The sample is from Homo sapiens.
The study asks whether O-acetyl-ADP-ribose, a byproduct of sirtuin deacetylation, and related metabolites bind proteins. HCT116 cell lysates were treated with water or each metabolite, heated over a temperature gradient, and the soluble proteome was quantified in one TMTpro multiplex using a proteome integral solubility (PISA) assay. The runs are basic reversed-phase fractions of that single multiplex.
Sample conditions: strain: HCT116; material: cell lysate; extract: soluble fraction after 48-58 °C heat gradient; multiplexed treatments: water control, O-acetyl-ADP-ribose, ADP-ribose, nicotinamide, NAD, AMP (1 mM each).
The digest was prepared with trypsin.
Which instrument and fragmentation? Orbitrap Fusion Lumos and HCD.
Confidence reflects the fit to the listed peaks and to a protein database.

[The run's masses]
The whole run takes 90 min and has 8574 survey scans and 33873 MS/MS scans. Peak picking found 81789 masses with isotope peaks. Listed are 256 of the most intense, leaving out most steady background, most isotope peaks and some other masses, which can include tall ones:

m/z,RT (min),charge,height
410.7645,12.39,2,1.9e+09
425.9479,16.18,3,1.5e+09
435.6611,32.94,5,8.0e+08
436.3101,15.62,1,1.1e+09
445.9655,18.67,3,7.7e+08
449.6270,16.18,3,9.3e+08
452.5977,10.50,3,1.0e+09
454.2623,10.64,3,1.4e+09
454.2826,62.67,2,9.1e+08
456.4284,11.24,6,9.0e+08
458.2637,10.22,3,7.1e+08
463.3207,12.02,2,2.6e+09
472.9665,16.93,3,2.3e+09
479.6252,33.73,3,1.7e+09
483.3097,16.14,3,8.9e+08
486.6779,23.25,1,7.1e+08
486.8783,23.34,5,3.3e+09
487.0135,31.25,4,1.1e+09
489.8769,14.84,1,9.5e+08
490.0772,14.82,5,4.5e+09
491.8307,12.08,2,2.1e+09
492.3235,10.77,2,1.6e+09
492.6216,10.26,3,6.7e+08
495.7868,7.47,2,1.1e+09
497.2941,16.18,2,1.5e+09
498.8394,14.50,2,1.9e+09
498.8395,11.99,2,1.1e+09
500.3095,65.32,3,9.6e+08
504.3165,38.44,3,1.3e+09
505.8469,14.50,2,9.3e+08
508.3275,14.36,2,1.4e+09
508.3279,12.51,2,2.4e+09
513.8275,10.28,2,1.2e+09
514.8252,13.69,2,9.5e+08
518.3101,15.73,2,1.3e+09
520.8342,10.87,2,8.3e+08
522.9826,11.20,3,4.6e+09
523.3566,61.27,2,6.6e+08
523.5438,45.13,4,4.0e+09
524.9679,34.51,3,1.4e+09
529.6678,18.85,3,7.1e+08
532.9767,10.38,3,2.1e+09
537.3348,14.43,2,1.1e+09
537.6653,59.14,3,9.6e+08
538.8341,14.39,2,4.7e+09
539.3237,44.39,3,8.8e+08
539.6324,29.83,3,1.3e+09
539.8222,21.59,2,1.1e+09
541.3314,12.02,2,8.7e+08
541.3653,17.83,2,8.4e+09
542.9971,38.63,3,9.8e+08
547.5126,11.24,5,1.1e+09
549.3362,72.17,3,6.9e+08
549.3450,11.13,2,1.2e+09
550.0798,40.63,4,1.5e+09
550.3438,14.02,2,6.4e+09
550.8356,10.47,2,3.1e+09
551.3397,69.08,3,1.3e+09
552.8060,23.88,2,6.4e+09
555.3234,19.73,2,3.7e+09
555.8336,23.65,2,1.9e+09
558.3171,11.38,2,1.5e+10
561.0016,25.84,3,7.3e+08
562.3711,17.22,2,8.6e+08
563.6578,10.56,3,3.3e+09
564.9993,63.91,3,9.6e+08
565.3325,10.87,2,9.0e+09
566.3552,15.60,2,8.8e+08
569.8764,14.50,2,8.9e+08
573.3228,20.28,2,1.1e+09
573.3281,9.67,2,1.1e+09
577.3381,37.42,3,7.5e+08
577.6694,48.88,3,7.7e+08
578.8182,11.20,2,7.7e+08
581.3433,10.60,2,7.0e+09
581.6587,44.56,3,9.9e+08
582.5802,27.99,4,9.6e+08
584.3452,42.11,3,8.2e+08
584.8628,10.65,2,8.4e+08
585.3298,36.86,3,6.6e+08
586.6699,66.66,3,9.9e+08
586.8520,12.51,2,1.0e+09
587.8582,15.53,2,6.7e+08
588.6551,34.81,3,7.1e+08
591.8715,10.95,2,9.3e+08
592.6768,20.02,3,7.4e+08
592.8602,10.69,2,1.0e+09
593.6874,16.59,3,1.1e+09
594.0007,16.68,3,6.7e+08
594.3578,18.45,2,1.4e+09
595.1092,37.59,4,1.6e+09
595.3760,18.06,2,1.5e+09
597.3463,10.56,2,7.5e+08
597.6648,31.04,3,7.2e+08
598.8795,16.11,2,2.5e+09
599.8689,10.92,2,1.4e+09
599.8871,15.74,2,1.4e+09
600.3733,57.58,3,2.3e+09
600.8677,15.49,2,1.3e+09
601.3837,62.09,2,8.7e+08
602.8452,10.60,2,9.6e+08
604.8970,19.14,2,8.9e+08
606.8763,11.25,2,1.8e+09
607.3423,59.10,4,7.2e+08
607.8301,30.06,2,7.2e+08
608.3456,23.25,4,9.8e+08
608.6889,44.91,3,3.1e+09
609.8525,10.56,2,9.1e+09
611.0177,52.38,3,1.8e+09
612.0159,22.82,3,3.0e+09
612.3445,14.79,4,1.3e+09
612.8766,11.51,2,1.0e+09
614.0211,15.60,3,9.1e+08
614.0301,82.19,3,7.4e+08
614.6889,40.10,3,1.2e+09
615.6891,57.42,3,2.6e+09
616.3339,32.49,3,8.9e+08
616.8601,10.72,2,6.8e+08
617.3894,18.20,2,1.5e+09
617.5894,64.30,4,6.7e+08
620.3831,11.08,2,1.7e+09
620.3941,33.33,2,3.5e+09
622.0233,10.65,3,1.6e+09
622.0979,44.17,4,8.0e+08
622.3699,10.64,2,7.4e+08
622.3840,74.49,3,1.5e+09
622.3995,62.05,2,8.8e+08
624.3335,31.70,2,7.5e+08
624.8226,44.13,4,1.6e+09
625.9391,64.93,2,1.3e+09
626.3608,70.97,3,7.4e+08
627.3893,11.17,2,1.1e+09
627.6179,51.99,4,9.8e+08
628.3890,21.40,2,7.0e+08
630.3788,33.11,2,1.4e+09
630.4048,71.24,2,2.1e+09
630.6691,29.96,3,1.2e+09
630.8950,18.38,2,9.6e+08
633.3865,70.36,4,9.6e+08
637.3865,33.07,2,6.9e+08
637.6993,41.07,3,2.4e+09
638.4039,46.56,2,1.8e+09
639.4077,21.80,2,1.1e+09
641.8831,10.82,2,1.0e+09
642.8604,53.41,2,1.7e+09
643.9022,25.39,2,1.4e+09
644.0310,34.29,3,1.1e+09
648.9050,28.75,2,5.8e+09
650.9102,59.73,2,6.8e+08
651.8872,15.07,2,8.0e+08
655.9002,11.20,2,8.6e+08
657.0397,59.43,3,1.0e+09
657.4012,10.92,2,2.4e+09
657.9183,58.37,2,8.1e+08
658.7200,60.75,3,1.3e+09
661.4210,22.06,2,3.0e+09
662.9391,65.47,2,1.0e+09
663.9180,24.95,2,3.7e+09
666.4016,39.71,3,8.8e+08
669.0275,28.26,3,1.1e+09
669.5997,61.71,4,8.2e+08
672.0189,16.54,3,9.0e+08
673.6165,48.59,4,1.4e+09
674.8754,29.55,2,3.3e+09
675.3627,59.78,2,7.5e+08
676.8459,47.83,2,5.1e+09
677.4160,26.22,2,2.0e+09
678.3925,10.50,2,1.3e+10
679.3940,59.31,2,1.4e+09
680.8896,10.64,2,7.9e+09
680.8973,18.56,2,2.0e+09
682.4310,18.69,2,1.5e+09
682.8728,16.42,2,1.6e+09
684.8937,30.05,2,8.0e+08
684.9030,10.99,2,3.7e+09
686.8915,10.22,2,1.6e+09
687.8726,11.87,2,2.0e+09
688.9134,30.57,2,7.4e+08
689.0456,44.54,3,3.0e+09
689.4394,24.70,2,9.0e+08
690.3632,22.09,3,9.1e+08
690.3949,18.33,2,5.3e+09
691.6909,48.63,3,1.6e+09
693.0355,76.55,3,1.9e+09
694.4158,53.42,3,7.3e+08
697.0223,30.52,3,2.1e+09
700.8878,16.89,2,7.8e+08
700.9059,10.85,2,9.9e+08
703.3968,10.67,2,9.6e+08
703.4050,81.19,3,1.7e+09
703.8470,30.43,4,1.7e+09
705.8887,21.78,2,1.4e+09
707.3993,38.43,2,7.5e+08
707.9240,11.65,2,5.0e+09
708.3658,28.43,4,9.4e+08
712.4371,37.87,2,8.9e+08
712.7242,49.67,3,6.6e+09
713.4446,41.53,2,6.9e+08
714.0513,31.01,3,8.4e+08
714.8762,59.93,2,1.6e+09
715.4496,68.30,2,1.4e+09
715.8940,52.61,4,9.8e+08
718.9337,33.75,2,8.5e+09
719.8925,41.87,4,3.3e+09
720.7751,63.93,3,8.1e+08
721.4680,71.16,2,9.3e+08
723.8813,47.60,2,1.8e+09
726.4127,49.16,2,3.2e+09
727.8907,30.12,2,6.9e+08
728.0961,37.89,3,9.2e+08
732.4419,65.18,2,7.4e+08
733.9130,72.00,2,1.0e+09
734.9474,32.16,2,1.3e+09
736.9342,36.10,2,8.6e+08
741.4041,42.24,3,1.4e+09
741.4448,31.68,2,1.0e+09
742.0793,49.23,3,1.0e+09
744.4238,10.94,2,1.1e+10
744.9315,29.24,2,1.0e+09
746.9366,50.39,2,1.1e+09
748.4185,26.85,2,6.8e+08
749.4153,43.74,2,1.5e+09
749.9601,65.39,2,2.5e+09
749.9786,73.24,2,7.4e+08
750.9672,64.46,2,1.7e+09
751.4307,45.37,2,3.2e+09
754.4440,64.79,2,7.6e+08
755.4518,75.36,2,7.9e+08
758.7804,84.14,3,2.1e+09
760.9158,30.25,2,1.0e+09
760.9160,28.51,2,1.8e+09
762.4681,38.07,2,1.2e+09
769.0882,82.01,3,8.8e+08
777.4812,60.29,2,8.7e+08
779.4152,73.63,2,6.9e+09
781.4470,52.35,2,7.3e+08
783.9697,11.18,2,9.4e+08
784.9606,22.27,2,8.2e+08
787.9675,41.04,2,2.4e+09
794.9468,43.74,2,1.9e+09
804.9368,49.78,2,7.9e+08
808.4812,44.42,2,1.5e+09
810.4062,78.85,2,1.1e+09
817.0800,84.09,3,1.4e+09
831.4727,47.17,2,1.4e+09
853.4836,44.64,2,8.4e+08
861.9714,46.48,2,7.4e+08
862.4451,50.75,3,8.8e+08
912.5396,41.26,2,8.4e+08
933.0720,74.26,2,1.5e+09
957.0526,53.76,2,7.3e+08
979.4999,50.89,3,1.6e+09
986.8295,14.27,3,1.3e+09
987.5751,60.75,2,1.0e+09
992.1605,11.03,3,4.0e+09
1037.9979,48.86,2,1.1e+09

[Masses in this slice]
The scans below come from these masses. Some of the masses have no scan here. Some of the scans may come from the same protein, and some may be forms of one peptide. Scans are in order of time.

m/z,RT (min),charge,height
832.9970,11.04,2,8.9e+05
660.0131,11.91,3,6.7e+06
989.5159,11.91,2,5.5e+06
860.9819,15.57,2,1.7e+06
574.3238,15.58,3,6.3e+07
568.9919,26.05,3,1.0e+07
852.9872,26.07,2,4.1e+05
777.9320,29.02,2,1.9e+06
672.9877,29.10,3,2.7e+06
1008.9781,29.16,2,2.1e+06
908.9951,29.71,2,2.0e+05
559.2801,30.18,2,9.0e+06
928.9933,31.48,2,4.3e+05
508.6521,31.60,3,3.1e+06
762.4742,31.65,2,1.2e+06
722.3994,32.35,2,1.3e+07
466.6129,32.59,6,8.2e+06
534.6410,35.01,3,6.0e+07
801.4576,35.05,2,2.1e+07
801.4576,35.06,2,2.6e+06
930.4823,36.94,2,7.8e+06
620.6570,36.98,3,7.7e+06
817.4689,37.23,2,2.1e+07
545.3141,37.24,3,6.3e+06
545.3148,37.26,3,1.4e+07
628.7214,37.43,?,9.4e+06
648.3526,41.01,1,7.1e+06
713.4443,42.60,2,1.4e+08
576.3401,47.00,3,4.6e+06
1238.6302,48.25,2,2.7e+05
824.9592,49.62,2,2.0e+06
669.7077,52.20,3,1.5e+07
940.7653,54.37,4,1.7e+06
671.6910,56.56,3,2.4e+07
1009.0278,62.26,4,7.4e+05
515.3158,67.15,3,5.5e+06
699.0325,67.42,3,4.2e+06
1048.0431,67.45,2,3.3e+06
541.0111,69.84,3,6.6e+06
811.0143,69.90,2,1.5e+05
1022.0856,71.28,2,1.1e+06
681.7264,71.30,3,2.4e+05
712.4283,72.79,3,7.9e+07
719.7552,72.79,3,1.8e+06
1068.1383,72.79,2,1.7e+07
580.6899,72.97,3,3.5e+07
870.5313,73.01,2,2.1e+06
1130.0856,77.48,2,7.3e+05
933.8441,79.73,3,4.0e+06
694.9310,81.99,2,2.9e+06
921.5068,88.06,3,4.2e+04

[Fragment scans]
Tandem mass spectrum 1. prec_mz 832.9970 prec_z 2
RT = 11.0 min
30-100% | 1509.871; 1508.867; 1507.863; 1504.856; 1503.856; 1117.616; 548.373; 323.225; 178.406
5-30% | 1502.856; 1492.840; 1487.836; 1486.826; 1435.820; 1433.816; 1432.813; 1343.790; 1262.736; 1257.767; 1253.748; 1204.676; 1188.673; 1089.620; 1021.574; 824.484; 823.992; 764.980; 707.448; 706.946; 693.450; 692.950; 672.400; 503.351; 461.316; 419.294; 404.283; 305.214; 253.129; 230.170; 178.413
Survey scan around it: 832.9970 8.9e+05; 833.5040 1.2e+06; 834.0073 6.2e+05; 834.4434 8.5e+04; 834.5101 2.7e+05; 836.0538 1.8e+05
Peptide: [TMTpro]-RPETISEPK[TMTpro], probability 0.85 / other, probability 0.15
From: Tyrosyl-DNA phosphodiesterase 2 (TDP2, O95551)
Peak assignments:
m/z 305.214: cleaved tag
m/z 461.316: b1
m/z 548.373: y2
m/z 823.992: precursor-H2O++
m/z 824.484: precursor-NH3++
m/z 1089.620: y7-H2O
m/z 1117.616: b7
m/z 1204.676: y8

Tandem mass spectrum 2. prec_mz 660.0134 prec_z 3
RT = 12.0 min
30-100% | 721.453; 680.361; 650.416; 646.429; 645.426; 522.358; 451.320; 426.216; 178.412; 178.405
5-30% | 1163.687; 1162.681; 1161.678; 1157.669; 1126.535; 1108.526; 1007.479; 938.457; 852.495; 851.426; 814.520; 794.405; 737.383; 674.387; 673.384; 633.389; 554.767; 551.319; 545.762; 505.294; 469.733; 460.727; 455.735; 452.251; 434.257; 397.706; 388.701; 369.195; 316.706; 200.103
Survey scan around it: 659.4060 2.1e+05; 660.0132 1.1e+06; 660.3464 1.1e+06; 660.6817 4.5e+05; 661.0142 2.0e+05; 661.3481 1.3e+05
Peptide: [TMTpro]-M[Oxidation]VEGGGSSTMAQAK[TMTpro], probability 0.99
From: Uroporphyrinogen decarboxylase (UROD, P06132)
Peak assignments:
m/z 200.103: int. AQ
m/z 451.320: y1
m/z 452.251: b1
m/z 522.358: y2
m/z 551.319: b2
m/z 633.389: y3-NH3
m/z 650.416: y3
m/z 673.384: b4-CH4SO
m/z 680.361: b3
m/z 721.453: y4
m/z 737.383: b4
m/z 794.405: b5
m/z 851.426: b6
m/z 852.495: y5
m/z 938.457: b7
m/z 1007.479: b8-H2O
m/z 1108.526: b9-H2O
m/z 1126.535: b9

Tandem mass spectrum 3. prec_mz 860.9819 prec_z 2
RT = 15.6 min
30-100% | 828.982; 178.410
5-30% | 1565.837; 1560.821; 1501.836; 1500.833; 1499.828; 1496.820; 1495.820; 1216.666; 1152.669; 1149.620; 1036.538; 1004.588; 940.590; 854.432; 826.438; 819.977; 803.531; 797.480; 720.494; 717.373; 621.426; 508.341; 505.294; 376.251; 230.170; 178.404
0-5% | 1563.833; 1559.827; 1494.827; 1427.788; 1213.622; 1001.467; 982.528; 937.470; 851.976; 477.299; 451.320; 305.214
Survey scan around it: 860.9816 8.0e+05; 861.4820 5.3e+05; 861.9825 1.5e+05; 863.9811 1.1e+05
Peptide: [TMTpro]-AEPDHM[Oxidation]VLGK[TMTpro], probability 0.99
From: Isoleucine--tRNA ligase, cytoplasmic (IARS1, P41252)
Peak assignments:
m/z 305.214: cleaved tag
m/z 376.251: b1
m/z 451.320: y1
m/z 477.299: a2
m/z 505.294: b2
m/z 508.341: y2
m/z 621.426: y3
m/z 717.373: b4
m/z 720.494: y4
m/z 803.531: y5-CH4SO
m/z 826.438: a5
m/z 828.982: precursor-CH4SO++
m/z 851.976: precursor-H2O++
m/z 854.432: b5
m/z 937.470: b6-CH4SO
m/z 940.590: y6-CH4SO
m/z 1001.467: b6
m/z 1004.588: y6
m/z 1036.538: b7-CH4SO
m/z 1149.620: b8-CH4SO
m/z 1152.669: y8-CH4SO
m/z 1213.622: b8
m/z 1216.666: y8

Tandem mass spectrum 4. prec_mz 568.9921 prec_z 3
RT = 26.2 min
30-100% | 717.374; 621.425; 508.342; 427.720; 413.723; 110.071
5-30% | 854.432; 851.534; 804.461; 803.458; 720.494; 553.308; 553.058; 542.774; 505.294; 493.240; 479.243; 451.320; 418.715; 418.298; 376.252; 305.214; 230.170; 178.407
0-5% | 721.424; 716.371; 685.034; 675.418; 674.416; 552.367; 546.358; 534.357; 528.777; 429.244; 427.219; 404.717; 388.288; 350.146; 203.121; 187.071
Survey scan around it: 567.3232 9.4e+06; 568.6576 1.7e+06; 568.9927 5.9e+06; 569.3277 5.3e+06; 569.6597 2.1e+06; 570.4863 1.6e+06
Against scan 3, this peptide measures about 15.99 Da lighter. Shared peaks include scan 3's b1, b2, b4, b5, y1, y2, y3 and y4.
Peptide: [TMTpro]-AEPDHMVLGK[TMTpro], probability 0.99
From: Isoleucine--tRNA ligase, cytoplasmic (IARS1, P41252)
Peak assignments:
m/z 110.071: H immonium
m/z 305.214: cleaved tag
m/z 350.146: int. PDH
m/z 376.252: b1
m/z 418.715: b5-H2O++
m/z 427.720: b5++
m/z 451.320: y1
m/z 493.240: b6++
m/z 505.294: b2
m/z 508.342: y2
m/z 542.774: b7++
m/z 621.425: y3
m/z 717.374: b4
m/z 720.494: y4
m/z 851.534: y5
m/z 854.432: b5

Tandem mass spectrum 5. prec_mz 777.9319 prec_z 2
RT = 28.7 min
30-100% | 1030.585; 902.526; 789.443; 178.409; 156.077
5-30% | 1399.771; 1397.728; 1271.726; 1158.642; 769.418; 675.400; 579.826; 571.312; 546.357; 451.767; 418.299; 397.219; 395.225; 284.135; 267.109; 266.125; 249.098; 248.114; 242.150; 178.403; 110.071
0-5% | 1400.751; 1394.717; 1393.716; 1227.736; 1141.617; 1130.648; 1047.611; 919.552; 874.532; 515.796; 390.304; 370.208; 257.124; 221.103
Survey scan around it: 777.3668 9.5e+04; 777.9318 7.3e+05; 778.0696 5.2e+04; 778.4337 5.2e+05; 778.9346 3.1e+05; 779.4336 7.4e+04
Peptide: [TMTpro]-LQENLQQLQH, probability 0.99
From: Syntaxin-12 (STX12, Q86Y82)
Peak assignments:
m/z 110.071: H immonium
m/z 156.077: y1
m/z 242.150: int. LQ
m/z 257.124: int. QQ
m/z 266.125: y2-H2O
m/z 267.109: y2-NH3
m/z 284.135: y2
m/z 370.208: int. LQQ
m/z 390.304: a1
m/z 397.219: y3
m/z 418.299: b1
m/z 546.357: b2
m/z 675.400: b3
m/z 769.418: precursor-NH3++
m/z 789.443: b4
m/z 874.532: a5
m/z 902.526: b5
m/z 1030.585: b6
m/z 1130.648: a7
m/z 1141.617: b7-NH3
m/z 1158.642: b7
m/z 1271.726: b8

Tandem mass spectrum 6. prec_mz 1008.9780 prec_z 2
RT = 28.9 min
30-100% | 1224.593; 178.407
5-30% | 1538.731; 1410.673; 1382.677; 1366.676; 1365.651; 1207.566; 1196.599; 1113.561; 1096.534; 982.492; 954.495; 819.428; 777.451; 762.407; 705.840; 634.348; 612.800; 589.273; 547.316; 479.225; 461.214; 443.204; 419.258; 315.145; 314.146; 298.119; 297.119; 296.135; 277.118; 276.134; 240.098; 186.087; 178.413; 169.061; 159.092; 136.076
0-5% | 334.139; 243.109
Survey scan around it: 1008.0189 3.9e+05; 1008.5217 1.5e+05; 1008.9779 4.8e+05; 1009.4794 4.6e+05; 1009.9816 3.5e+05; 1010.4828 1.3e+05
Peptide: [TMTpro]-NQSQGYNQWQQGQF, probability 0.99
From: Heterogeneous nuclear ribonucleoprotein U (HNRNPU, Q00839)
Peak assignments:
m/z 136.076: Y immonium
m/z 159.092: W immonium
m/z 186.087: int. QG
m/z 243.109: int. NQ
m/z 276.134: y2-H2O
m/z 277.118: y2-NH3
m/z 314.146: int. QQG
m/z 315.145: int. QW
m/z 334.139: y3-NH3
m/z 419.258: b1
m/z 443.204: int. QWQ
m/z 461.214: y4-H2O
m/z 479.225: y4
m/z 547.316: b2
m/z 634.348: b3
m/z 762.407: b4
m/z 819.428: b5
m/z 954.495: a6
m/z 982.492: b6
m/z 1096.534: b7
m/z 1196.599: a8
m/z 1207.566: b8-NH3
m/z 1224.593: b8
m/z 1382.677: a9
m/z 1410.673: b9
m/z 1538.731: b10

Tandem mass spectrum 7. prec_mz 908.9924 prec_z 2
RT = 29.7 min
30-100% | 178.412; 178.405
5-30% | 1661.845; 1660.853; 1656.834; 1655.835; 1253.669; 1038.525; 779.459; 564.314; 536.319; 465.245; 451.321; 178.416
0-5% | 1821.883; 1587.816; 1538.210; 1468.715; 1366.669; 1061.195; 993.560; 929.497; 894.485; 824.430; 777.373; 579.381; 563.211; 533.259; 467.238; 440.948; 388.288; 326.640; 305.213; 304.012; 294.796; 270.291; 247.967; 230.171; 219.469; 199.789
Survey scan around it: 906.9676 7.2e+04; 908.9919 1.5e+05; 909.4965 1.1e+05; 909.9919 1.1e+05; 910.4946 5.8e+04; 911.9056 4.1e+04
Peptide: [TMTpro]-C[Carbamidomethyl]VPYVDAEQK[TMTpro], probability 0.99
From: Disintegrin and metalloproteinase domain-containing protein 17 (ADAM17, P78536)
Peak assignments:
m/z 305.213: cleaved tag
m/z 451.321: y1
m/z 465.245: b1
m/z 536.319: a2
m/z 564.314: b2
m/z 579.381: y2
m/z 779.459: y4
m/z 824.430: b4
m/z 894.485: y5
m/z 993.560: y6
m/z 1038.525: b6
m/z 1253.669: y8
m/z 1366.669: b9

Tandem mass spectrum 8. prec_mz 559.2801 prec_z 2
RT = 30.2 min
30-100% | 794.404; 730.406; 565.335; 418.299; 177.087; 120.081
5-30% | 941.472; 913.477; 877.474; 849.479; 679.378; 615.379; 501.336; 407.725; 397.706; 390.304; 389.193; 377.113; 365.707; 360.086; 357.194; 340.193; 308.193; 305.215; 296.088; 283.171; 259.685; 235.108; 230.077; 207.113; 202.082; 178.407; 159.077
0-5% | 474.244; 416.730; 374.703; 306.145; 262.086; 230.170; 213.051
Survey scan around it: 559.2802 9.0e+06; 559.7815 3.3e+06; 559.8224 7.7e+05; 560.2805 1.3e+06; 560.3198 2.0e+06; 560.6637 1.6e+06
Peptide: [TMTpro]-LM[Oxidation]NDFSA, probability 0.99
From: Syntaxin-12 (STX12, Q86Y82)
Peak assignments:
m/z 120.081: F immonium
m/z 159.077: y2-H2O
m/z 177.087: y2
m/z 202.082: int. ND-CO
m/z 207.113: int. FS-CO
m/z 230.077: int. ND
m/z 235.108: int. FS
m/z 262.086: int. M[Oxidation]N
m/z 305.215: cleaved tag
m/z 306.145: y3-H2O
m/z 377.113: int. M[Oxidation]ND
m/z 390.304: a1
m/z 418.299: b1
m/z 501.336: b2-CH4SO
m/z 565.335: b2
m/z 615.379: b3-CH4SO
m/z 679.378: b3
m/z 730.406: b4-CH4SO
m/z 794.404: b4
m/z 877.474: b5-CH4SO
m/z 913.477: a5
m/z 941.472: b5

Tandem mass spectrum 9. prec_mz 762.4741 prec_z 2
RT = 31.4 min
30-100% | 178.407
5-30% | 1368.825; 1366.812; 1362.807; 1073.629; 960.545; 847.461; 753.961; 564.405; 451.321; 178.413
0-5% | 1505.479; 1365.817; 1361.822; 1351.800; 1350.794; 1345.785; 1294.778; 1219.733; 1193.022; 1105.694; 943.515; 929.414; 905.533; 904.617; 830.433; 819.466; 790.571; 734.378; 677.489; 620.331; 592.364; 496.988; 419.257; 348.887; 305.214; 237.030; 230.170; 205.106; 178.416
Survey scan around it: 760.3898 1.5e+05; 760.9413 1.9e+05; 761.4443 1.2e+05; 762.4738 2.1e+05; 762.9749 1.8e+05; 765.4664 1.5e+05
Peptide: [TMTpro]-NSNNLIIK[TMTpro], probability 0.99
From: Pannexin-1 (PANX1, Q96RD7)
Peak assignments:
m/z 305.214: cleaved tag
m/z 419.257: b1
m/z 451.321: y1
m/z 564.405: y2
m/z 620.331: b3
m/z 677.489: y3
m/z 734.378: b4
m/z 753.961: precursor-NH3++
m/z 790.571: y4
m/z 819.466: a5
m/z 830.433: b5-NH3
m/z 847.461: b5
m/z 904.617: y5
m/z 943.515: b6-NH3
m/z 960.545: b6
m/z 1073.629: b7
m/z 1105.694: y7

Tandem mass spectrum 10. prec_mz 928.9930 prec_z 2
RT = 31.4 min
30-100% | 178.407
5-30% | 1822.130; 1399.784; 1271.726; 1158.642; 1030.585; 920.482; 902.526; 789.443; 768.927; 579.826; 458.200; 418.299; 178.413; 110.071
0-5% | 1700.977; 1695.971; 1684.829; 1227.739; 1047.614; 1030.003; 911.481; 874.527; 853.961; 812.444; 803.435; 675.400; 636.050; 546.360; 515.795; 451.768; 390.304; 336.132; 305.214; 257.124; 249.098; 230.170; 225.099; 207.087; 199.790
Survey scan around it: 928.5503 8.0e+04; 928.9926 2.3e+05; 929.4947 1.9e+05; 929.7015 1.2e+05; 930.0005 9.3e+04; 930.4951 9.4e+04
Relative to scan 5, the neutral mass is about 302.12 Da heavier. Recurring here: that scan's b1, b2, b3, b4, b5, b6, b7 and b8. Moved by the same mass: that scan's y1 to 458.200 (y4 here).
Peptide: [TMTpro]-LQENLQQLQHSTN, probability 0.99
From: Syntaxin-12 (STX12, Q86Y82)
Peak assignments:
m/z 110.071: H immonium
m/z 305.214: cleaved tag
m/z 390.304: a1
m/z 418.299: b1
m/z 458.200: y4
m/z 546.360: b2
m/z 675.400: b3
m/z 768.927: b10++
m/z 789.443: b4
m/z 803.435: b11-H2O++
m/z 812.444: b11++
m/z 853.961: b12-H2O++
m/z 874.527: a5
m/z 902.526: b5
m/z 920.482: precursor-NH3++
m/z 1030.585: b6
m/z 1158.642: b7
m/z 1271.726: b8
m/z 1399.784: b9

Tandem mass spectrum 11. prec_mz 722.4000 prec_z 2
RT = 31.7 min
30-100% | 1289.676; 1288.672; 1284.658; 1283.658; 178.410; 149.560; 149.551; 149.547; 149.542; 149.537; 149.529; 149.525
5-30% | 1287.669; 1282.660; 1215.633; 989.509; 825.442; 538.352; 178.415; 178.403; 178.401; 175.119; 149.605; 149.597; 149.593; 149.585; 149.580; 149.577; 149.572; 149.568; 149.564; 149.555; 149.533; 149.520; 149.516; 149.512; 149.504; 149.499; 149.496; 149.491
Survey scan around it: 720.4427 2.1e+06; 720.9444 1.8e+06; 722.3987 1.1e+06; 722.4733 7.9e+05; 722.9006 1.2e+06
Peptide: [TMTpro]-NTSFAYPAIR, probability 0.60 / other, probability 0.40
From: Small ribosomal subunit protein mS29 (DAP3, P51398), if the peptide is right
Peak assignments:
m/z 175.119: y1
m/z 825.442: b5

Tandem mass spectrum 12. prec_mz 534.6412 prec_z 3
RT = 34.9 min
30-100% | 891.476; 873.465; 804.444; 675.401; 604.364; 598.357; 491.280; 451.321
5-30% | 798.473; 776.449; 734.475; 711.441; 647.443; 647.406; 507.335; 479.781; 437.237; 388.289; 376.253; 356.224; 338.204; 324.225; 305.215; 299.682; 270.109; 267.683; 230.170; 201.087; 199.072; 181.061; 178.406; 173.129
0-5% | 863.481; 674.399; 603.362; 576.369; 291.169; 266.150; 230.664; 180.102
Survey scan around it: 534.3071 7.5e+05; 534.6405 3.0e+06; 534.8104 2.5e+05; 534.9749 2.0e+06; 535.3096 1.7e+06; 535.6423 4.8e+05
Peptide: [TMTpro]-QELESLM[Oxidation]K[TMTpro], probability 0.99
From: Leucine zipper putative tumor suppressor 1 (LZTS1, Q9Y250)
Peak assignments:
m/z 267.683: y2-CH4SO++
m/z 291.169: y2-NH3++
m/z 299.682: y2++
m/z 305.215: cleaved tag
m/z 324.225: y3-CH4SO++
m/z 356.224: y3++
m/z 451.321: y1
m/z 598.357: y2
m/z 647.406: a3
m/z 647.443: y3-CH4SO
m/z 675.401: b3
m/z 711.441: y3
m/z 734.475: y4-CH4SO
m/z 776.449: a4
m/z 798.473: y4
m/z 804.444: b4
m/z 863.481: a5
m/z 873.465: b5-H2O
m/z 891.476: b5

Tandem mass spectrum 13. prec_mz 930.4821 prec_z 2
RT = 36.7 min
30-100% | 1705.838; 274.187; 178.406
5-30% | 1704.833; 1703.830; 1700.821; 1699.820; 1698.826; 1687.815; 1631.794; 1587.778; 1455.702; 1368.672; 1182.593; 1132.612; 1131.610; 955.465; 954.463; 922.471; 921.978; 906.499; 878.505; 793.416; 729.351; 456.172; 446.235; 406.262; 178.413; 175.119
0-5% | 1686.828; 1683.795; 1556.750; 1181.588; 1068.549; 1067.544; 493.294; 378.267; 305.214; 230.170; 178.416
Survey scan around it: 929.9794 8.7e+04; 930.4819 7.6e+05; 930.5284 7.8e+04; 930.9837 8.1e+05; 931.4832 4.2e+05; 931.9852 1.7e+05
Peptide: [TMTpro]-TSWNIPQPGEGDVR, probability 0.99
From: 5-formyltetrahydrofolate cyclo-ligase (MTHFS, P49914)
Peak assignments:
m/z 175.119: y1
m/z 274.187: y2
m/z 305.214: cleaved tag
m/z 378.267: a1
m/z 406.262: b1
m/z 446.235: y4
m/z 456.172: int. PGEGD
m/z 493.294: b2
m/z 729.351: y7
m/z 793.416: b4
m/z 878.505: a5
m/z 906.499: b5
m/z 954.463: y9
m/z 955.465: y9 iso1
m/z 1067.544: y10
m/z 1131.610: b7
m/z 1132.612: b7 iso1
m/z 1181.588: y11

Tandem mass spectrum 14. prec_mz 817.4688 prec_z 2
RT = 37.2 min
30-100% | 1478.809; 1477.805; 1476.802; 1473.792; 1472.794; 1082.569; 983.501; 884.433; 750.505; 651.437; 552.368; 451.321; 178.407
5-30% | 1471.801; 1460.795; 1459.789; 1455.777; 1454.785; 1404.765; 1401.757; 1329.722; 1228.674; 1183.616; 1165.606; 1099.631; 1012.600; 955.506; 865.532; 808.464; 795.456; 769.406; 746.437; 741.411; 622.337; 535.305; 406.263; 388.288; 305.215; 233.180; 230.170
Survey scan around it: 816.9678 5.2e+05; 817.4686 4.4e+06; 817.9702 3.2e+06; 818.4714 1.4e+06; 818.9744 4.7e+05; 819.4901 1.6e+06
Peptide: [TMTpro]-TESFDVVTK[TMTpro], probability 0.99
From: Claudin domain-containing protein 1 (CLDND1, Q9NY35)
Peak assignments:
m/z 305.215: cleaved tag
m/z 406.263: b1
m/z 451.321: y1
m/z 535.305: b2
m/z 552.368: y2
m/z 622.337: b3
m/z 651.437: y3
m/z 741.411: a4
m/z 750.505: y4
m/z 769.406: b4
m/z 808.464: precursor-H2O++
m/z 865.532: y5
m/z 884.433: b5
m/z 955.506: a6
m/z 983.501: b6
m/z 1012.600: y6
m/z 1082.569: b7
m/z 1099.631: y7
m/z 1165.606: b8-H2O
m/z 1183.616: b8
m/z 1228.674: y8

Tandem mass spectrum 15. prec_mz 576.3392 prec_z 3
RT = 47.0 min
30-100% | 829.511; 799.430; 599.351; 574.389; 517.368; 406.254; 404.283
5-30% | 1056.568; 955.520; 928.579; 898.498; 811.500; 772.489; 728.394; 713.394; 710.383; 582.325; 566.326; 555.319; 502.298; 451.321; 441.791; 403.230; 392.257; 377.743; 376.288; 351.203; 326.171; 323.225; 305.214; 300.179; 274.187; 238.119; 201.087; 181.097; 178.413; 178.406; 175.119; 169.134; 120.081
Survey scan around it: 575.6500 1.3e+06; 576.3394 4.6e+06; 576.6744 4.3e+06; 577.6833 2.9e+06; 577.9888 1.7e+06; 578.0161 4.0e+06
Peptide: [TMTpro]-VLGPTGVAEPVEVR, probability 0.99
From: Filamin-C (FLNC, Q14315)
Peak assignments:
m/z 175.119: y1
m/z 201.087: int. AE
m/z 274.187: y2
m/z 300.179: y5++
m/z 305.214: cleaved tag
m/z 326.171: int. EPV
m/z 376.288: a1
m/z 403.230: y3
m/z 404.283: b1
m/z 502.298: y4
m/z 517.368: b2
m/z 574.389: b3
m/z 582.325: y5-NH3
m/z 599.351: y5
m/z 710.383: y6-H2O
m/z 728.394: y6
m/z 772.489: b5
m/z 799.430: y7
m/z 811.500: b6-H2O
m/z 829.511: b6
m/z 898.498: y8
m/z 928.579: b7
m/z 955.520: y9
m/z 1056.568: y10

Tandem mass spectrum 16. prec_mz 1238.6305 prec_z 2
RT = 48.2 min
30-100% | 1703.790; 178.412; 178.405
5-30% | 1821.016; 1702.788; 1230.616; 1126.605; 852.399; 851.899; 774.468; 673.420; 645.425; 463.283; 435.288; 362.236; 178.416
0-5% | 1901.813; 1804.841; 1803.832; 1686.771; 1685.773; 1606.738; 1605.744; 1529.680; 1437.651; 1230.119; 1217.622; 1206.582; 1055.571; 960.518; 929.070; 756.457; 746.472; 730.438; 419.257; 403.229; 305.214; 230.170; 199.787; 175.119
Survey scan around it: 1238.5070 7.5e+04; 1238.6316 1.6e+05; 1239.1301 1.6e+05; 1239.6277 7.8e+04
Peptide: [TMTpro]-GTPLTPPAC[Carbamidomethyl]AC[Carbamidomethyl]SSLQVEVER, probability 0.90
From: Serine/threonine-protein kinase Nek9 (NEK9, Q8TD19)
Peak assignments:
m/z 175.119: y1
m/z 305.214: cleaved tag
m/z 362.236: b1
m/z 403.229: y3
m/z 435.288: a2
m/z 463.283: b2
m/z 645.425: a4
m/z 673.420: b4
m/z 746.472: a5
m/z 756.457: b5-H2O
m/z 774.468: b5
m/z 851.899: y15++
m/z 1206.582: y10
m/z 1230.119: precursor-NH3++
m/z 1230.616: precursor-NH3++ iso1
m/z 1437.651: y12
m/z 1605.744: y14
m/z 1606.738: y14 iso1
m/z 1685.773: y15-NH3
m/z 1686.771: y15-NH3 iso1
m/z 1702.788: y15
m/z 1703.790: y15 iso1
m/z 1803.832: y16
m/z 1804.841: y16 iso1

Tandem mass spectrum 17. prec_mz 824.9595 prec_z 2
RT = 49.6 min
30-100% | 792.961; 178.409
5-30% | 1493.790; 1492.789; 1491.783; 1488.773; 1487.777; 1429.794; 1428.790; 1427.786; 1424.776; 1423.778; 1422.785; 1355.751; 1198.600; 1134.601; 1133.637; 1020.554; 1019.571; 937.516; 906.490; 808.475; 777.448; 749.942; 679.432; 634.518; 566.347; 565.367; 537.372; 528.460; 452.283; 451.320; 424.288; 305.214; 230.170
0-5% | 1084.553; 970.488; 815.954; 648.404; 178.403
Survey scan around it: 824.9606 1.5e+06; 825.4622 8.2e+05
Peptide: [TMTpro]-FIM[Oxidation]EELDK[TMTpro], probability 0.99
From: Pannexin-1 (PANX1, Q96RD7)
Peak assignments:
m/z 305.214: cleaved tag
m/z 424.288: a1
m/z 451.320: y1
m/z 452.283: b1
m/z 537.372: a2
m/z 565.367: b2
m/z 566.347: y2
m/z 648.404: b3-CH4SO
m/z 679.432: y3
m/z 777.448: b4-CH4SO
m/z 792.961: precursor-CH4SO++
m/z 808.475: y4
m/z 815.954: precursor-H2O++
m/z 906.490: b5-CH4SO
m/z 937.516: y5
m/z 970.488: b5
m/z 1019.571: b6-CH4SO
m/z 1020.554: y6-CH4SO
m/z 1084.553: y6
m/z 1133.637: y7-CH4SO
m/z 1134.601: b7-CH4SO
m/z 1198.600: b7

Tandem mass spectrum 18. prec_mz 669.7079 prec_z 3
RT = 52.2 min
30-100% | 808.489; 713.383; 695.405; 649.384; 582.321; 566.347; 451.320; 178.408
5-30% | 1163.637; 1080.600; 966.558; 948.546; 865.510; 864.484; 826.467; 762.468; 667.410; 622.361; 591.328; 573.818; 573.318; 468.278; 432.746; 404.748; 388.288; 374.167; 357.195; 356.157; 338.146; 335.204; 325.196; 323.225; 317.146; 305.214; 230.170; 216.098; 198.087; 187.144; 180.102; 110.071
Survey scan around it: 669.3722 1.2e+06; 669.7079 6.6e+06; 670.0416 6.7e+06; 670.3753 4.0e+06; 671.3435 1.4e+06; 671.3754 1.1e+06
Peptide: [TMTpro]-YNILGTNTIM[Oxidation]DK[TMTpro], probability 0.99
From: Heterogeneous nuclear ribonucleoprotein U (HNRNPU, Q00839)
Peak assignments:
m/z 198.087: int. TN-H2O
m/z 216.098: int. TN
m/z 305.214: cleaved tag
m/z 317.146: int. TNT
m/z 325.196: y3-CH4SO++
m/z 357.195: y3++
m/z 374.167: int. GTNT
m/z 451.320: y1
m/z 468.278: b1
m/z 566.347: y2
m/z 582.321: b2
m/z 649.384: y3-CH4SO
m/z 667.410: a3
m/z 695.405: b3
m/z 713.383: y3
m/z 762.468: y4-CH4SO
m/z 808.489: b4
m/z 826.467: y4
m/z 865.510: b5
m/z 948.546: b6-H2O
m/z 966.558: b6
m/z 1080.600: b7
m/z 1163.637: b8-H2O

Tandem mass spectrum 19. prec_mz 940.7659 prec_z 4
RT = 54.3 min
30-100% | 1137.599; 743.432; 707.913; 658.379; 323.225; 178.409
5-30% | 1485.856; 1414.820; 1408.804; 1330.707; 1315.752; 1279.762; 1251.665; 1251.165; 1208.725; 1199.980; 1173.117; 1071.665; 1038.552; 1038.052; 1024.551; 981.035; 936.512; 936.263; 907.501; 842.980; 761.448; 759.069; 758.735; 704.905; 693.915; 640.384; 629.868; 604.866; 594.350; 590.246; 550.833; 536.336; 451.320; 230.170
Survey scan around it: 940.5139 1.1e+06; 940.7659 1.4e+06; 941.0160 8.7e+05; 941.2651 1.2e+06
Peptide: TFQITK[TMTpro]QGDGVDFLSWFLNALHSALGGTK[TMTpro], probability 0.60 / other, probability 0.40
From: Ubiquitin carboxyl-terminal hydrolase 39 (USP39, Q53GS9), if the peptide is right
Peak assignments:
m/z 451.320: y1
m/z 594.350: y9++
m/z 629.868: y10++
m/z 743.432: y12++
m/z 936.263: precursor-H2O++++
m/z 936.512: precursor-H2O++++ iso1
m/z 1485.856: y12

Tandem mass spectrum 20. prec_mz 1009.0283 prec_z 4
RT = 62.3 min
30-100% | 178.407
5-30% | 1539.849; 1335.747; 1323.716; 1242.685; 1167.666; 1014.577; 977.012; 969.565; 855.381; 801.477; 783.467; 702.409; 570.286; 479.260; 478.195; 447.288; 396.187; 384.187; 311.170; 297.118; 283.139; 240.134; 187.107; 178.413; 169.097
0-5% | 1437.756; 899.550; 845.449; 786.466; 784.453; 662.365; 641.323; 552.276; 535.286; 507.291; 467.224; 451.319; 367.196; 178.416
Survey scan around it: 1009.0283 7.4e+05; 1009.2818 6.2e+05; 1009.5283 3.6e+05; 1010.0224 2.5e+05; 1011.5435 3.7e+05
Peptide: unknown

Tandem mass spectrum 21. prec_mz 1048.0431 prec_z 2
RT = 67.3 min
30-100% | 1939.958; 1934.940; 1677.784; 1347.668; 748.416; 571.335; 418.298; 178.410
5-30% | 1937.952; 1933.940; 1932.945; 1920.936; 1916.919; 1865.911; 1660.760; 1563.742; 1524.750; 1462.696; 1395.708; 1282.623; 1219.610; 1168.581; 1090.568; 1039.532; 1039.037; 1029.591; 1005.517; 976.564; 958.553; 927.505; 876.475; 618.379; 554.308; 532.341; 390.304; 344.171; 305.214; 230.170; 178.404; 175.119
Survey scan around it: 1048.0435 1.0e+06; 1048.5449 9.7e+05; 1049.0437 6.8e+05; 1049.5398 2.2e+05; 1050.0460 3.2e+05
Peptide: [TMTpro]-INTDGAEYNIEPLWR, probability 0.99
From: Disintegrin and metalloproteinase domain-containing protein 17 (ADAM17, P78536)
Peak assignments:
m/z 175.119: y1
m/z 305.214: cleaved tag
m/z 344.171: y2-NH3
m/z 390.304: a1
m/z 418.298: b1
m/z 532.341: b2
m/z 554.308: y4-NH3
m/z 571.335: y4
m/z 748.416: b4
m/z 876.475: b6
m/z 927.505: y7
m/z 1005.517: b7
m/z 1039.037: precursor-H2O++
m/z 1039.532: precursor-NH3++
m/z 1090.568: y8
m/z 1168.581: b8
m/z 1219.610: y9
m/z 1282.623: b9
m/z 1347.668: y11
m/z 1395.708: b10
m/z 1462.696: y12
m/z 1524.750: b11
m/z 1563.742: y13
m/z 1660.760: y14-NH3
m/z 1677.784: y14

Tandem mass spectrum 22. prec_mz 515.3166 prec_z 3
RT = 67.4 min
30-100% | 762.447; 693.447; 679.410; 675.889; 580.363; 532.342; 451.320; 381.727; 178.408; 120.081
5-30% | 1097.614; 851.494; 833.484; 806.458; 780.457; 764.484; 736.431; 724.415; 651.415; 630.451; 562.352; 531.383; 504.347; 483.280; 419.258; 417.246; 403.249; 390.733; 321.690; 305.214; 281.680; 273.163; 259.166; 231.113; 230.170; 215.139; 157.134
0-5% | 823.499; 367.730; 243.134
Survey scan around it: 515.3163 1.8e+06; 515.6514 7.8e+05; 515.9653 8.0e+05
Peptide: [TMTpro]-GGLFTALEK[TMTpro], probability 0.99
From: Chromodomain-helicase-DNA-binding protein 1-like (CHD1L, Q86WJ1)
Peak assignments:
m/z 120.081: F immonium
m/z 215.139: int. LE-CO
m/z 243.134: int. LE
m/z 281.680: y2-H2O++
m/z 305.214: cleaved tag
m/z 419.258: b2
m/z 451.320: y1
m/z 504.347: a3
m/z 532.342: b3
m/z 562.352: y2-H2O
m/z 580.363: y2
m/z 651.415: a4
m/z 679.410: b4
m/z 693.447: y3
m/z 762.447: b5-H2O
m/z 764.484: y4
m/z 780.457: b5
m/z 823.499: a6
m/z 833.484: b6-H2O
m/z 851.494: b6

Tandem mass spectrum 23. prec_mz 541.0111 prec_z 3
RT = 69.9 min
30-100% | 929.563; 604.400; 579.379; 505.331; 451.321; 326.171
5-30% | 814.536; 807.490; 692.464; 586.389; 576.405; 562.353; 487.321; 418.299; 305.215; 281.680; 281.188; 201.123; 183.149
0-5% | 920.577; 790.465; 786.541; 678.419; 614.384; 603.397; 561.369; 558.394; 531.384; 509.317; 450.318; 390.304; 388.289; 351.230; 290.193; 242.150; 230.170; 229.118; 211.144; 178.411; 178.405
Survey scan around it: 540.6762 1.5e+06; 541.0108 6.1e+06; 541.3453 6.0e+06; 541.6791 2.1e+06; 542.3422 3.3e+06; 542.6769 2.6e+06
Peptide: [TMTpro]-ISVPIDLQK[TMTpro], probability 0.99
From: DNA primase small subunit (PRIM1, P49642)
Peak assignments:
m/z 183.149: int. PI-CO
m/z 201.123: int. ID-CO
m/z 211.144: int. PI
m/z 229.118: int. ID
m/z 242.150: int. LQ
m/z 281.680: y2-NH3++
m/z 290.193: y2++
m/z 305.215: cleaved tag
m/z 326.171: int. PID
m/z 390.304: a1
m/z 418.299: b1
m/z 451.321: y1
m/z 487.321: b2-H2O
m/z 505.331: b2
m/z 509.317: y6++
m/z 561.369: y2-H2O
m/z 562.353: y2-NH3
m/z 576.405: a3
m/z 579.379: y2
m/z 586.389: b3-H2O
m/z 604.400: b3
m/z 692.464: y3
m/z 786.541: a5
m/z 790.465: y4-NH3
m/z 807.490: y4
m/z 814.536: b5
m/z 920.577: y5
m/z 929.563: b6

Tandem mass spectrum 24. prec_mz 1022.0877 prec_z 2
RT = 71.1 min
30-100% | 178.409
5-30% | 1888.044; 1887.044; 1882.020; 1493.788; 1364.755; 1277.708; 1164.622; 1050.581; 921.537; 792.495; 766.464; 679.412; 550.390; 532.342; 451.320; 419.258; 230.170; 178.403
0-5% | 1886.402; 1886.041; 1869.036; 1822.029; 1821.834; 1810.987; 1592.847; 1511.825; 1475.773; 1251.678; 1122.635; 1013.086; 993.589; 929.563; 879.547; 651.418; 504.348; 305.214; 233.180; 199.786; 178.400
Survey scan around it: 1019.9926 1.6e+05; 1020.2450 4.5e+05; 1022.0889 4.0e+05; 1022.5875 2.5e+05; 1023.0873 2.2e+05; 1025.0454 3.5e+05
Peptide: [TMTpro]-NLFLEENISEVK[TMTpro], probability 0.99
From: Pannexin-1 (PANX1, Q96RD7)
Peak assignments:
m/z 305.214: cleaved tag
m/z 419.258: b1
m/z 451.320: y1
m/z 504.348: a2
m/z 532.342: b2
m/z 550.390: y2
m/z 651.418: a3
m/z 679.412: b3
m/z 766.464: y4
m/z 792.495: b4
m/z 879.547: y5
m/z 921.537: b5
m/z 993.589: y6
m/z 1013.086: precursor-H2O++
m/z 1050.581: b6
m/z 1122.635: y7
m/z 1164.622: b7
m/z 1251.678: y8
m/z 1277.708: b8
m/z 1475.773: b10-H2O
m/z 1493.788: b10
m/z 1511.825: y10
m/z 1592.847: b11

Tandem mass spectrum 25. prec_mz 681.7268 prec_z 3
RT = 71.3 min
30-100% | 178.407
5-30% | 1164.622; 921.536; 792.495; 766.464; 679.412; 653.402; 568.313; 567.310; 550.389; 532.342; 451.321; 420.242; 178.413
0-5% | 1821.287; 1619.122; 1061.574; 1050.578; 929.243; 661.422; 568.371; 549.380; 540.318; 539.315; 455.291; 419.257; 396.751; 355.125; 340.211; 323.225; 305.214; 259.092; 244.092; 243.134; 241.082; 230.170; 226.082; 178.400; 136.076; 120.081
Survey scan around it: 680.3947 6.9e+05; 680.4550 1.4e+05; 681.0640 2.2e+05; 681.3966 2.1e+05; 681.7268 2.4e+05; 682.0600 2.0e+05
The same neutral mass as scan 24, at another charge and at about the same time. The peaks in common include that scan's b3, b4, b5, b6, b7, y1, y2 and y4.
Peptide: [TMTpro]-NLFLEENISEVK[TMTpro], probability 0.99
From: Pannexin-1 (PANX1, Q96RD7)
Peak assignments:
m/z 120.081: F immonium
m/z 305.214: cleaved tag
m/z 419.257: b1
m/z 451.321: y1
m/z 532.342: b2
m/z 550.389: y2
m/z 661.422: y3-H2O
m/z 679.412: b3
m/z 766.464: y4
m/z 792.495: b4
m/z 921.536: b5
m/z 1050.578: b6
m/z 1164.622: b7

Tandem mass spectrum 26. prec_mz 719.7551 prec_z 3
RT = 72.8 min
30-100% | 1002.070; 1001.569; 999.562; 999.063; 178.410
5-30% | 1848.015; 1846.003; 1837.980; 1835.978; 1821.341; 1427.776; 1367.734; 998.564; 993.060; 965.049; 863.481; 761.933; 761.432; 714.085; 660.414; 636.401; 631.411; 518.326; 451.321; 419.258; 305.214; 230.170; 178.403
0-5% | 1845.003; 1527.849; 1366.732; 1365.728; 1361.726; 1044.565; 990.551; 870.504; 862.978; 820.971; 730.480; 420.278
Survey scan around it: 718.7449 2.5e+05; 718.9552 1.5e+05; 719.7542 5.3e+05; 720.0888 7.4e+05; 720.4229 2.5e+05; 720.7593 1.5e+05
Peptide: [TMTpro]-NVIVNGLVLASDGQK[TMTpro] and a sodium ion in place of a proton (+21.982 Da), position not fixed by the fragments, probability 0.40 / other, probability 0.60
From: Isoleucine--tRNA ligase, cytoplasmic (IARS1, P41252), if the peptide is right
Peak assignments:
m/z 305.214: cleaved tag
m/z 419.258: b1
m/z 451.321: y1
m/z 518.326: b2
m/z 631.411: b3
m/z 636.401: y3
m/z 714.085: precursor-NH3+++
m/z 730.480: b4
m/z 1044.565: y7
m/z 1427.776: y11

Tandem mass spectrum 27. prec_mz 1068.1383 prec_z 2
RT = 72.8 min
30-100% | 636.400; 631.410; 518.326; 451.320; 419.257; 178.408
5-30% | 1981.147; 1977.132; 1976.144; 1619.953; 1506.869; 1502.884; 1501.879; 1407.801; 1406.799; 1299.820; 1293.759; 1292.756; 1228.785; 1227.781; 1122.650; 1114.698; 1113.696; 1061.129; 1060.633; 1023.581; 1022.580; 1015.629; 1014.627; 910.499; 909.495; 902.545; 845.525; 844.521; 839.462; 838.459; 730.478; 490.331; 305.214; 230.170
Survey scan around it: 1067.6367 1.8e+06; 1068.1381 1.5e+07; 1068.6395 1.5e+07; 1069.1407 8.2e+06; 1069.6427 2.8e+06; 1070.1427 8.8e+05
Peptide: [TMTpro]-NVIVNGLVLASDGQK[TMTpro], probability 0.99
From: Isoleucine--tRNA ligase, cytoplasmic (IARS1, P41252)
Peak assignments:
m/z 305.214: cleaved tag
m/z 419.257: b1
m/z 451.320: y1
m/z 490.331: a2
m/z 518.326: b2
m/z 631.410: b3
m/z 636.400: y3
m/z 730.478: b4
m/z 838.459: y5
m/z 844.521: b5
m/z 909.495: y6
m/z 1014.627: b7
m/z 1022.580: y7
m/z 1113.696: b8

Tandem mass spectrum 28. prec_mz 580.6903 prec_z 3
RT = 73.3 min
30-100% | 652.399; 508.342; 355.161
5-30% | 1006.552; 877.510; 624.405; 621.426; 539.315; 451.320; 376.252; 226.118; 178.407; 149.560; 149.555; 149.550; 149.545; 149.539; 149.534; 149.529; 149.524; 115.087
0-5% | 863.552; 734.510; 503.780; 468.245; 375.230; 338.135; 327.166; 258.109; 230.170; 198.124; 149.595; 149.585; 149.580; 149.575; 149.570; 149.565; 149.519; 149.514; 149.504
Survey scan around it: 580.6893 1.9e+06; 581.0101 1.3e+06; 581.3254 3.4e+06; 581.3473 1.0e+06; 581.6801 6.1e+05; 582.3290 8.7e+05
Peptide: [TMTpro]-AYLPQELLGK[TMTpro], probability 0.99
From: Small ribosomal subunit protein mS29 (DAP3, P51398)
Peak assignments:
m/z 198.124: int. PQ-CO
m/z 226.118: int. PQ
m/z 258.109: int. QE
m/z 355.161: int. PQE
m/z 376.252: b1
m/z 451.320: y1
m/z 468.245: int. LPQE
m/z 508.342: y2
m/z 539.315: b2
m/z 621.426: y3
m/z 624.405: a3
m/z 652.399: b3
m/z 734.510: y4
m/z 863.552: y5
m/z 877.510: b5
m/z 1006.552: b6

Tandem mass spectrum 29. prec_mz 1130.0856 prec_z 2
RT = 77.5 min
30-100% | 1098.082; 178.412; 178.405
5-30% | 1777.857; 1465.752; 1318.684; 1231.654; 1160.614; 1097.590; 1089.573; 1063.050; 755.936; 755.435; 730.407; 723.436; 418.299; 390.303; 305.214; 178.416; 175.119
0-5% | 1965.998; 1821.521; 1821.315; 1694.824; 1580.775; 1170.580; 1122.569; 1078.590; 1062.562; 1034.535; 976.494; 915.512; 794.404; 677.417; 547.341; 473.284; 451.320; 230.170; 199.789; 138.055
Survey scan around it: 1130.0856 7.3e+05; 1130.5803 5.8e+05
Compared with scan 8, this peptide measures about 1141.61 Da heavier. Recurring here: scan 8's b1 and b4. Moved by the same mass: that scan's y2 to 1318.684 (y12 here).
Peptide: [TMTpro]-LM[Oxidation]NDFSAALNNFQAVQR, probability 0.90
From: Syntaxin-12 (STX12, Q86Y82)
Peak assignments:
m/z 175.119: y1
m/z 305.214: cleaved tag
m/z 390.303: a1
m/z 418.299: b1
m/z 473.284: y4
m/z 730.407: b4-CH4SO
m/z 794.404: b4
m/z 976.494: y8
m/z 1089.573: y9
m/z 1098.082: precursor-CH4SO++
m/z 1160.614: y10
m/z 1170.580: b8
m/z 1231.654: y11
m/z 1318.684: y12
m/z 1465.752: y13
m/z 1580.775: y14
m/z 1694.824: y15
m/z 1777.857: y16-CH4SO

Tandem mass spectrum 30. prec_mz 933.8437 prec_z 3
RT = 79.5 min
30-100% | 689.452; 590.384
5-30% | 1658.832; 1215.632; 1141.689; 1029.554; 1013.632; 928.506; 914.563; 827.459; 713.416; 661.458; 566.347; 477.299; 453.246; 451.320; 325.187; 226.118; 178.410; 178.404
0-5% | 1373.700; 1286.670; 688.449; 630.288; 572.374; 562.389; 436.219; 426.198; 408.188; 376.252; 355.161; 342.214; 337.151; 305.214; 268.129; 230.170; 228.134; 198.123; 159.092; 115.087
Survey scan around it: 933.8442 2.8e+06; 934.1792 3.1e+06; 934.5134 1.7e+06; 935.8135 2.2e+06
Peptide: [TMTpro]-ATLVPQVQPSTSAWTTNFDK[TMTpro], probability 0.99
From: Zinc finger protein 830 (ZNF830, Q96NB3)
Peak assignments:
m/z 159.092: W immonium
m/z 198.123: int. PQ-CO
m/z 226.118: int. PQ
m/z 228.134: int. QV
m/z 305.214: cleaved tag
m/z 325.187: int. VPQ
m/z 376.252: b1
m/z 451.320: y1
m/z 453.246: int. PQVQ
m/z 477.299: b2
m/z 562.389: a3
m/z 566.347: y2
m/z 572.374: b3-H2O
m/z 590.384: b3
m/z 630.288: int. PSTSAW
m/z 661.458: a4
m/z 689.452: b4
m/z 713.416: y3
m/z 827.459: y4
m/z 914.563: b6
m/z 928.506: y5
m/z 1013.632: b7
m/z 1029.554: y6
m/z 1141.689: b8
m/z 1215.632: y7
m/z 1286.670: y8
m/z 1373.700: y9
m/z 1658.832: y12

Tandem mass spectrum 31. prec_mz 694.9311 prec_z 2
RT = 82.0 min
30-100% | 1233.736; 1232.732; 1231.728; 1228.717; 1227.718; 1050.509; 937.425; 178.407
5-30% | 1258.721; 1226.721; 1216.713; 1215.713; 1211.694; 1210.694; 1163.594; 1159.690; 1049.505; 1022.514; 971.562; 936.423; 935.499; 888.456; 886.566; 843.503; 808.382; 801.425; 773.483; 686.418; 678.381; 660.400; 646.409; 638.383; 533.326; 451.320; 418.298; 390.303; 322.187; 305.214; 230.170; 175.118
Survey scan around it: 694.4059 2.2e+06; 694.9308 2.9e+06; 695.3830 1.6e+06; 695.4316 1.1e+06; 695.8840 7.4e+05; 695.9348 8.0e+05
Peptide: [TMTpro]-LQNILSQLR, probability 0.90
From: Chromodomain-helicase-DNA-binding protein 1-like (CHD1L, Q86WJ1)
Peak assignments:
m/z 175.118: y1
m/z 305.214: cleaved tag
m/z 390.303: a1
m/z 418.298: b1
m/z 660.400: b3
m/z 686.418: precursor-NH3++
m/z 773.483: b4
m/z 843.503: y7
m/z 886.566: b5
m/z 971.562: y8

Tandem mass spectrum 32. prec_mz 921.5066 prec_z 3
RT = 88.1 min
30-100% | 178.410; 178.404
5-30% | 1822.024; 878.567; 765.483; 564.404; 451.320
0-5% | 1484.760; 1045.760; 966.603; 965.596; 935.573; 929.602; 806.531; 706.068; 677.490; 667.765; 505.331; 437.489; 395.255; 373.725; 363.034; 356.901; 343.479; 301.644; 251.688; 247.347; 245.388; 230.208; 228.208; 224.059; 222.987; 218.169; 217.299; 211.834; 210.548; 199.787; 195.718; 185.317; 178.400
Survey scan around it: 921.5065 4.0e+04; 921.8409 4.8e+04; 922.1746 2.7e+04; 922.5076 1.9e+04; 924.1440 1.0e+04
Peptide: [TMTpro]-ISIFLSM[Oxidation]QDEIETEEIIK[TMTpro], probability 0.99
From: 5-formyltetrahydrofolate cyclo-ligase (MTHFS, P49914)
Peak assignments:
m/z 395.255: y4-NH3++
m/z 451.320: y1
m/z 505.331: b2
m/z 564.404: y2
m/z 677.490: y3
m/z 765.483: b4
m/z 806.531: y4
m/z 878.567: b5
m/z 935.573: y5
m/z 965.596: b6
m/z 1484.760: b10

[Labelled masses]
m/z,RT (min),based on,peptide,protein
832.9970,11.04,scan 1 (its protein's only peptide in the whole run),[TMTpro]-RPETISEPK[TMTpro],TDP2 (rests on one peptide)
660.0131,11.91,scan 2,[TMTpro]-M[Oxidation]VEGGGSSTMAQAK[TMTpro],UROD
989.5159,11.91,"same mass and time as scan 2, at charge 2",[TMTpro]-M[Oxidation]VEGGGSSTMAQAK[TMTpro],UROD
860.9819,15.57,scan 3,[TMTpro]-AEPDHM[Oxidation]VLGK[TMTpro],IARS1
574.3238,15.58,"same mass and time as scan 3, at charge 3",[TMTpro]-AEPDHM[Oxidation]VLGK[TMTpro],IARS1
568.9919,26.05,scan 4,[TMTpro]-AEPDHMVLGK[TMTpro],IARS1
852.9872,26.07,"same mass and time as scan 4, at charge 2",[TMTpro]-AEPDHMVLGK[TMTpro],IARS1
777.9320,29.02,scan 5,[TMTpro]-LQENLQQLQH,STX12
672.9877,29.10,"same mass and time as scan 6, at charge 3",[TMTpro]-NQSQGYNQWQQGQF,HNRNPU
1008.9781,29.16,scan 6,[TMTpro]-NQSQGYNQWQQGQF,HNRNPU
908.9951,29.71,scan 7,[TMTpro]-C[Carbamidomethyl]VPYVDAEQK[TMTpro],ADAM17
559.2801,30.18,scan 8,[TMTpro]-LM[Oxidation]NDFSA,STX12
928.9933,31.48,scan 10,[TMTpro]-LQENLQQLQHSTN,STX12
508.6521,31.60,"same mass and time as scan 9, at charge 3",[TMTpro]-NSNNLIIK[TMTpro],PANX1
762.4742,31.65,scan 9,[TMTpro]-NSNNLIIK[TMTpro],PANX1
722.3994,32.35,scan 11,[TMTpro]-NTSFAYPAIR (uncertain),"DAP3, if the peptide is right"
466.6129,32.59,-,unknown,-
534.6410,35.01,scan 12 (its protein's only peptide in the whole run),[TMTpro]-QELESLM[Oxidation]K[TMTpro],LZTS1 (rests on one peptide)
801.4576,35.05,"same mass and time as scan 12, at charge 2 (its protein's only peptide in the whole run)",[TMTpro]-QELESLM[Oxidation]K[TMTpro],LZTS1 (rests on one peptide)
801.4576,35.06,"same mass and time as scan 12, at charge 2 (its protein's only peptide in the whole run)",[TMTpro]-QELESLM[Oxidation]K[TMTpro],LZTS1 (rests on one peptide)
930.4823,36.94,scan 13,[TMTpro]-TSWNIPQPGEGDVR,MTHFS
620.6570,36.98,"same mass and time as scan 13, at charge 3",[TMTpro]-TSWNIPQPGEGDVR,MTHFS
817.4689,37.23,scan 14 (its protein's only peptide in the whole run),[TMTpro]-TESFDVVTK[TMTpro],CLDND1 (rests on one peptide)
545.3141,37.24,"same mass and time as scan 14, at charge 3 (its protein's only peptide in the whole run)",[TMTpro]-TESFDVVTK[TMTpro],CLDND1 (rests on one peptide)
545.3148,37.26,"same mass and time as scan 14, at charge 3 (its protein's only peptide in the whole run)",[TMTpro]-TESFDVVTK[TMTpro],CLDND1 (rests on one peptide)
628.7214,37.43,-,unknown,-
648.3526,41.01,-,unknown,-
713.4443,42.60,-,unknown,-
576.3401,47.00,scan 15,[TMTpro]-VLGPTGVAEPVEVR,FLNC
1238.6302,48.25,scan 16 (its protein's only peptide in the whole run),[TMTpro]-GTPLTPPAC[Carbamidomethyl]AC[Carbamidomethyl]SSLQVEVER,NEK9 (rests on one peptide)
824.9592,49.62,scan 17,[TMTpro]-FIM[Oxidation]EELDK[TMTpro],PANX1
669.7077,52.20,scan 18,[TMTpro]-YNILGTNTIM[Oxidation]DK[TMTpro],HNRNPU
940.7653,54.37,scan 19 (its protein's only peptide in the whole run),TFQITK[TMTpro]QGDGVDFLSWFLNALHSALGGTK[TMTpro] (uncertain),"USP39, if the peptide is right (rests on one peptide)"
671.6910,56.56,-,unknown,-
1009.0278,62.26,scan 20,unknown,-
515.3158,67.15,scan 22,[TMTpro]-GGLFTALEK[TMTpro],CHD1L
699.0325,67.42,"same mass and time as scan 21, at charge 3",[TMTpro]-INTDGAEYNIEPLWR,ADAM17
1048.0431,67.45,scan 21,[TMTpro]-INTDGAEYNIEPLWR,ADAM17
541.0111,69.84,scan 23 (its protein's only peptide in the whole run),[TMTpro]-ISVPIDLQK[TMTpro],PRIM1 (rests on one peptide)
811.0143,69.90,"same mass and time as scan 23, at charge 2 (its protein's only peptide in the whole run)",[TMTpro]-ISVPIDLQK[TMTpro],PRIM1 (rests on one peptide)
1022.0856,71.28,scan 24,[TMTpro]-NLFLEENISEVK[TMTpro],PANX1
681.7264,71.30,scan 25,[TMTpro]-NLFLEENISEVK[TMTpro],PANX1
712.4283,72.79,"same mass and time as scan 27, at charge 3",[TMTpro]-NVIVNGLVLASDGQK[TMTpro],IARS1
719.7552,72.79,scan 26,"[TMTpro]-NVIVNGLVLASDGQK[TMTpro] and a sodium ion in place of a proton (+21.982 Da), position not fixed by the fragments (only a guess)","IARS1, if the peptide is right"
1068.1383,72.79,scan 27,[TMTpro]-NVIVNGLVLASDGQK[TMTpro],IARS1
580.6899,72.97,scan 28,[TMTpro]-AYLPQELLGK[TMTpro],DAP3
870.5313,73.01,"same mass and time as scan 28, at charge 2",[TMTpro]-AYLPQELLGK[TMTpro],DAP3
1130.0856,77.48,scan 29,[TMTpro]-LM[Oxidation]NDFSAALNNFQAVQR,STX12
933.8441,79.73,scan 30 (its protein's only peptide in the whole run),[TMTpro]-ATLVPQVQPSTSAWTTNFDK[TMTpro],ZNF830 (rests on one peptide)
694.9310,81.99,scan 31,[TMTpro]-LQNILSQLR,CHD1L
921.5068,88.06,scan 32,[TMTpro]-ISIFLSM[Oxidation]QDEIETEEIIK[TMTpro],MTHFS

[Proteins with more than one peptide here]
- Scans 3, 4 and 27: 2 peptides of Isoleucine--tRNA ligase, cytoplasmic (IARS1, P41252). These scans cover residues 586-600 and 894-903 of its 1262 residues. Scan 26 may belong here too.
- Scans 5, 8, 10 and 29: 4 peptides of Syntaxin-12 (STX12, Q86Y82). These scans cover residues 59-71 and 106-122 of its 276 residues.
- Scans 6 and 18: 2 peptides of Heterogeneous nuclear ribonucleoprotein U (HNRNPU, Q00839). These scans cover residues 525-536 and 797-810 of its 825 residues.
- Scans 7 and 21: 2 peptides of Disintegrin and metalloproteinase domain-containing protein 17 (ADAM17, P78536). These scans cover residues 140-154 and 611-620 of its 824 residues.
- Scans 9, 17, 24 and 25: 3 peptides of Pannexin-1 (PANX1, Q96RD7). These scans cover residues 141-148, 205-212 and 332-343 of its 426 residues.
- Scans 13 and 32: 2 peptides of 5-formyltetrahydrofolate cyclo-ligase (MTHFS, P49914). These scans cover residues 52-69 and 107-120 of its 203 residues.
- Scans 22 and 31: 2 peptides of Chromodomain-helicase-DNA-binding protein 1-like (CHD1L, Q86WJ1). These scans cover residues 311-319 and 749-757 of its 897 residues.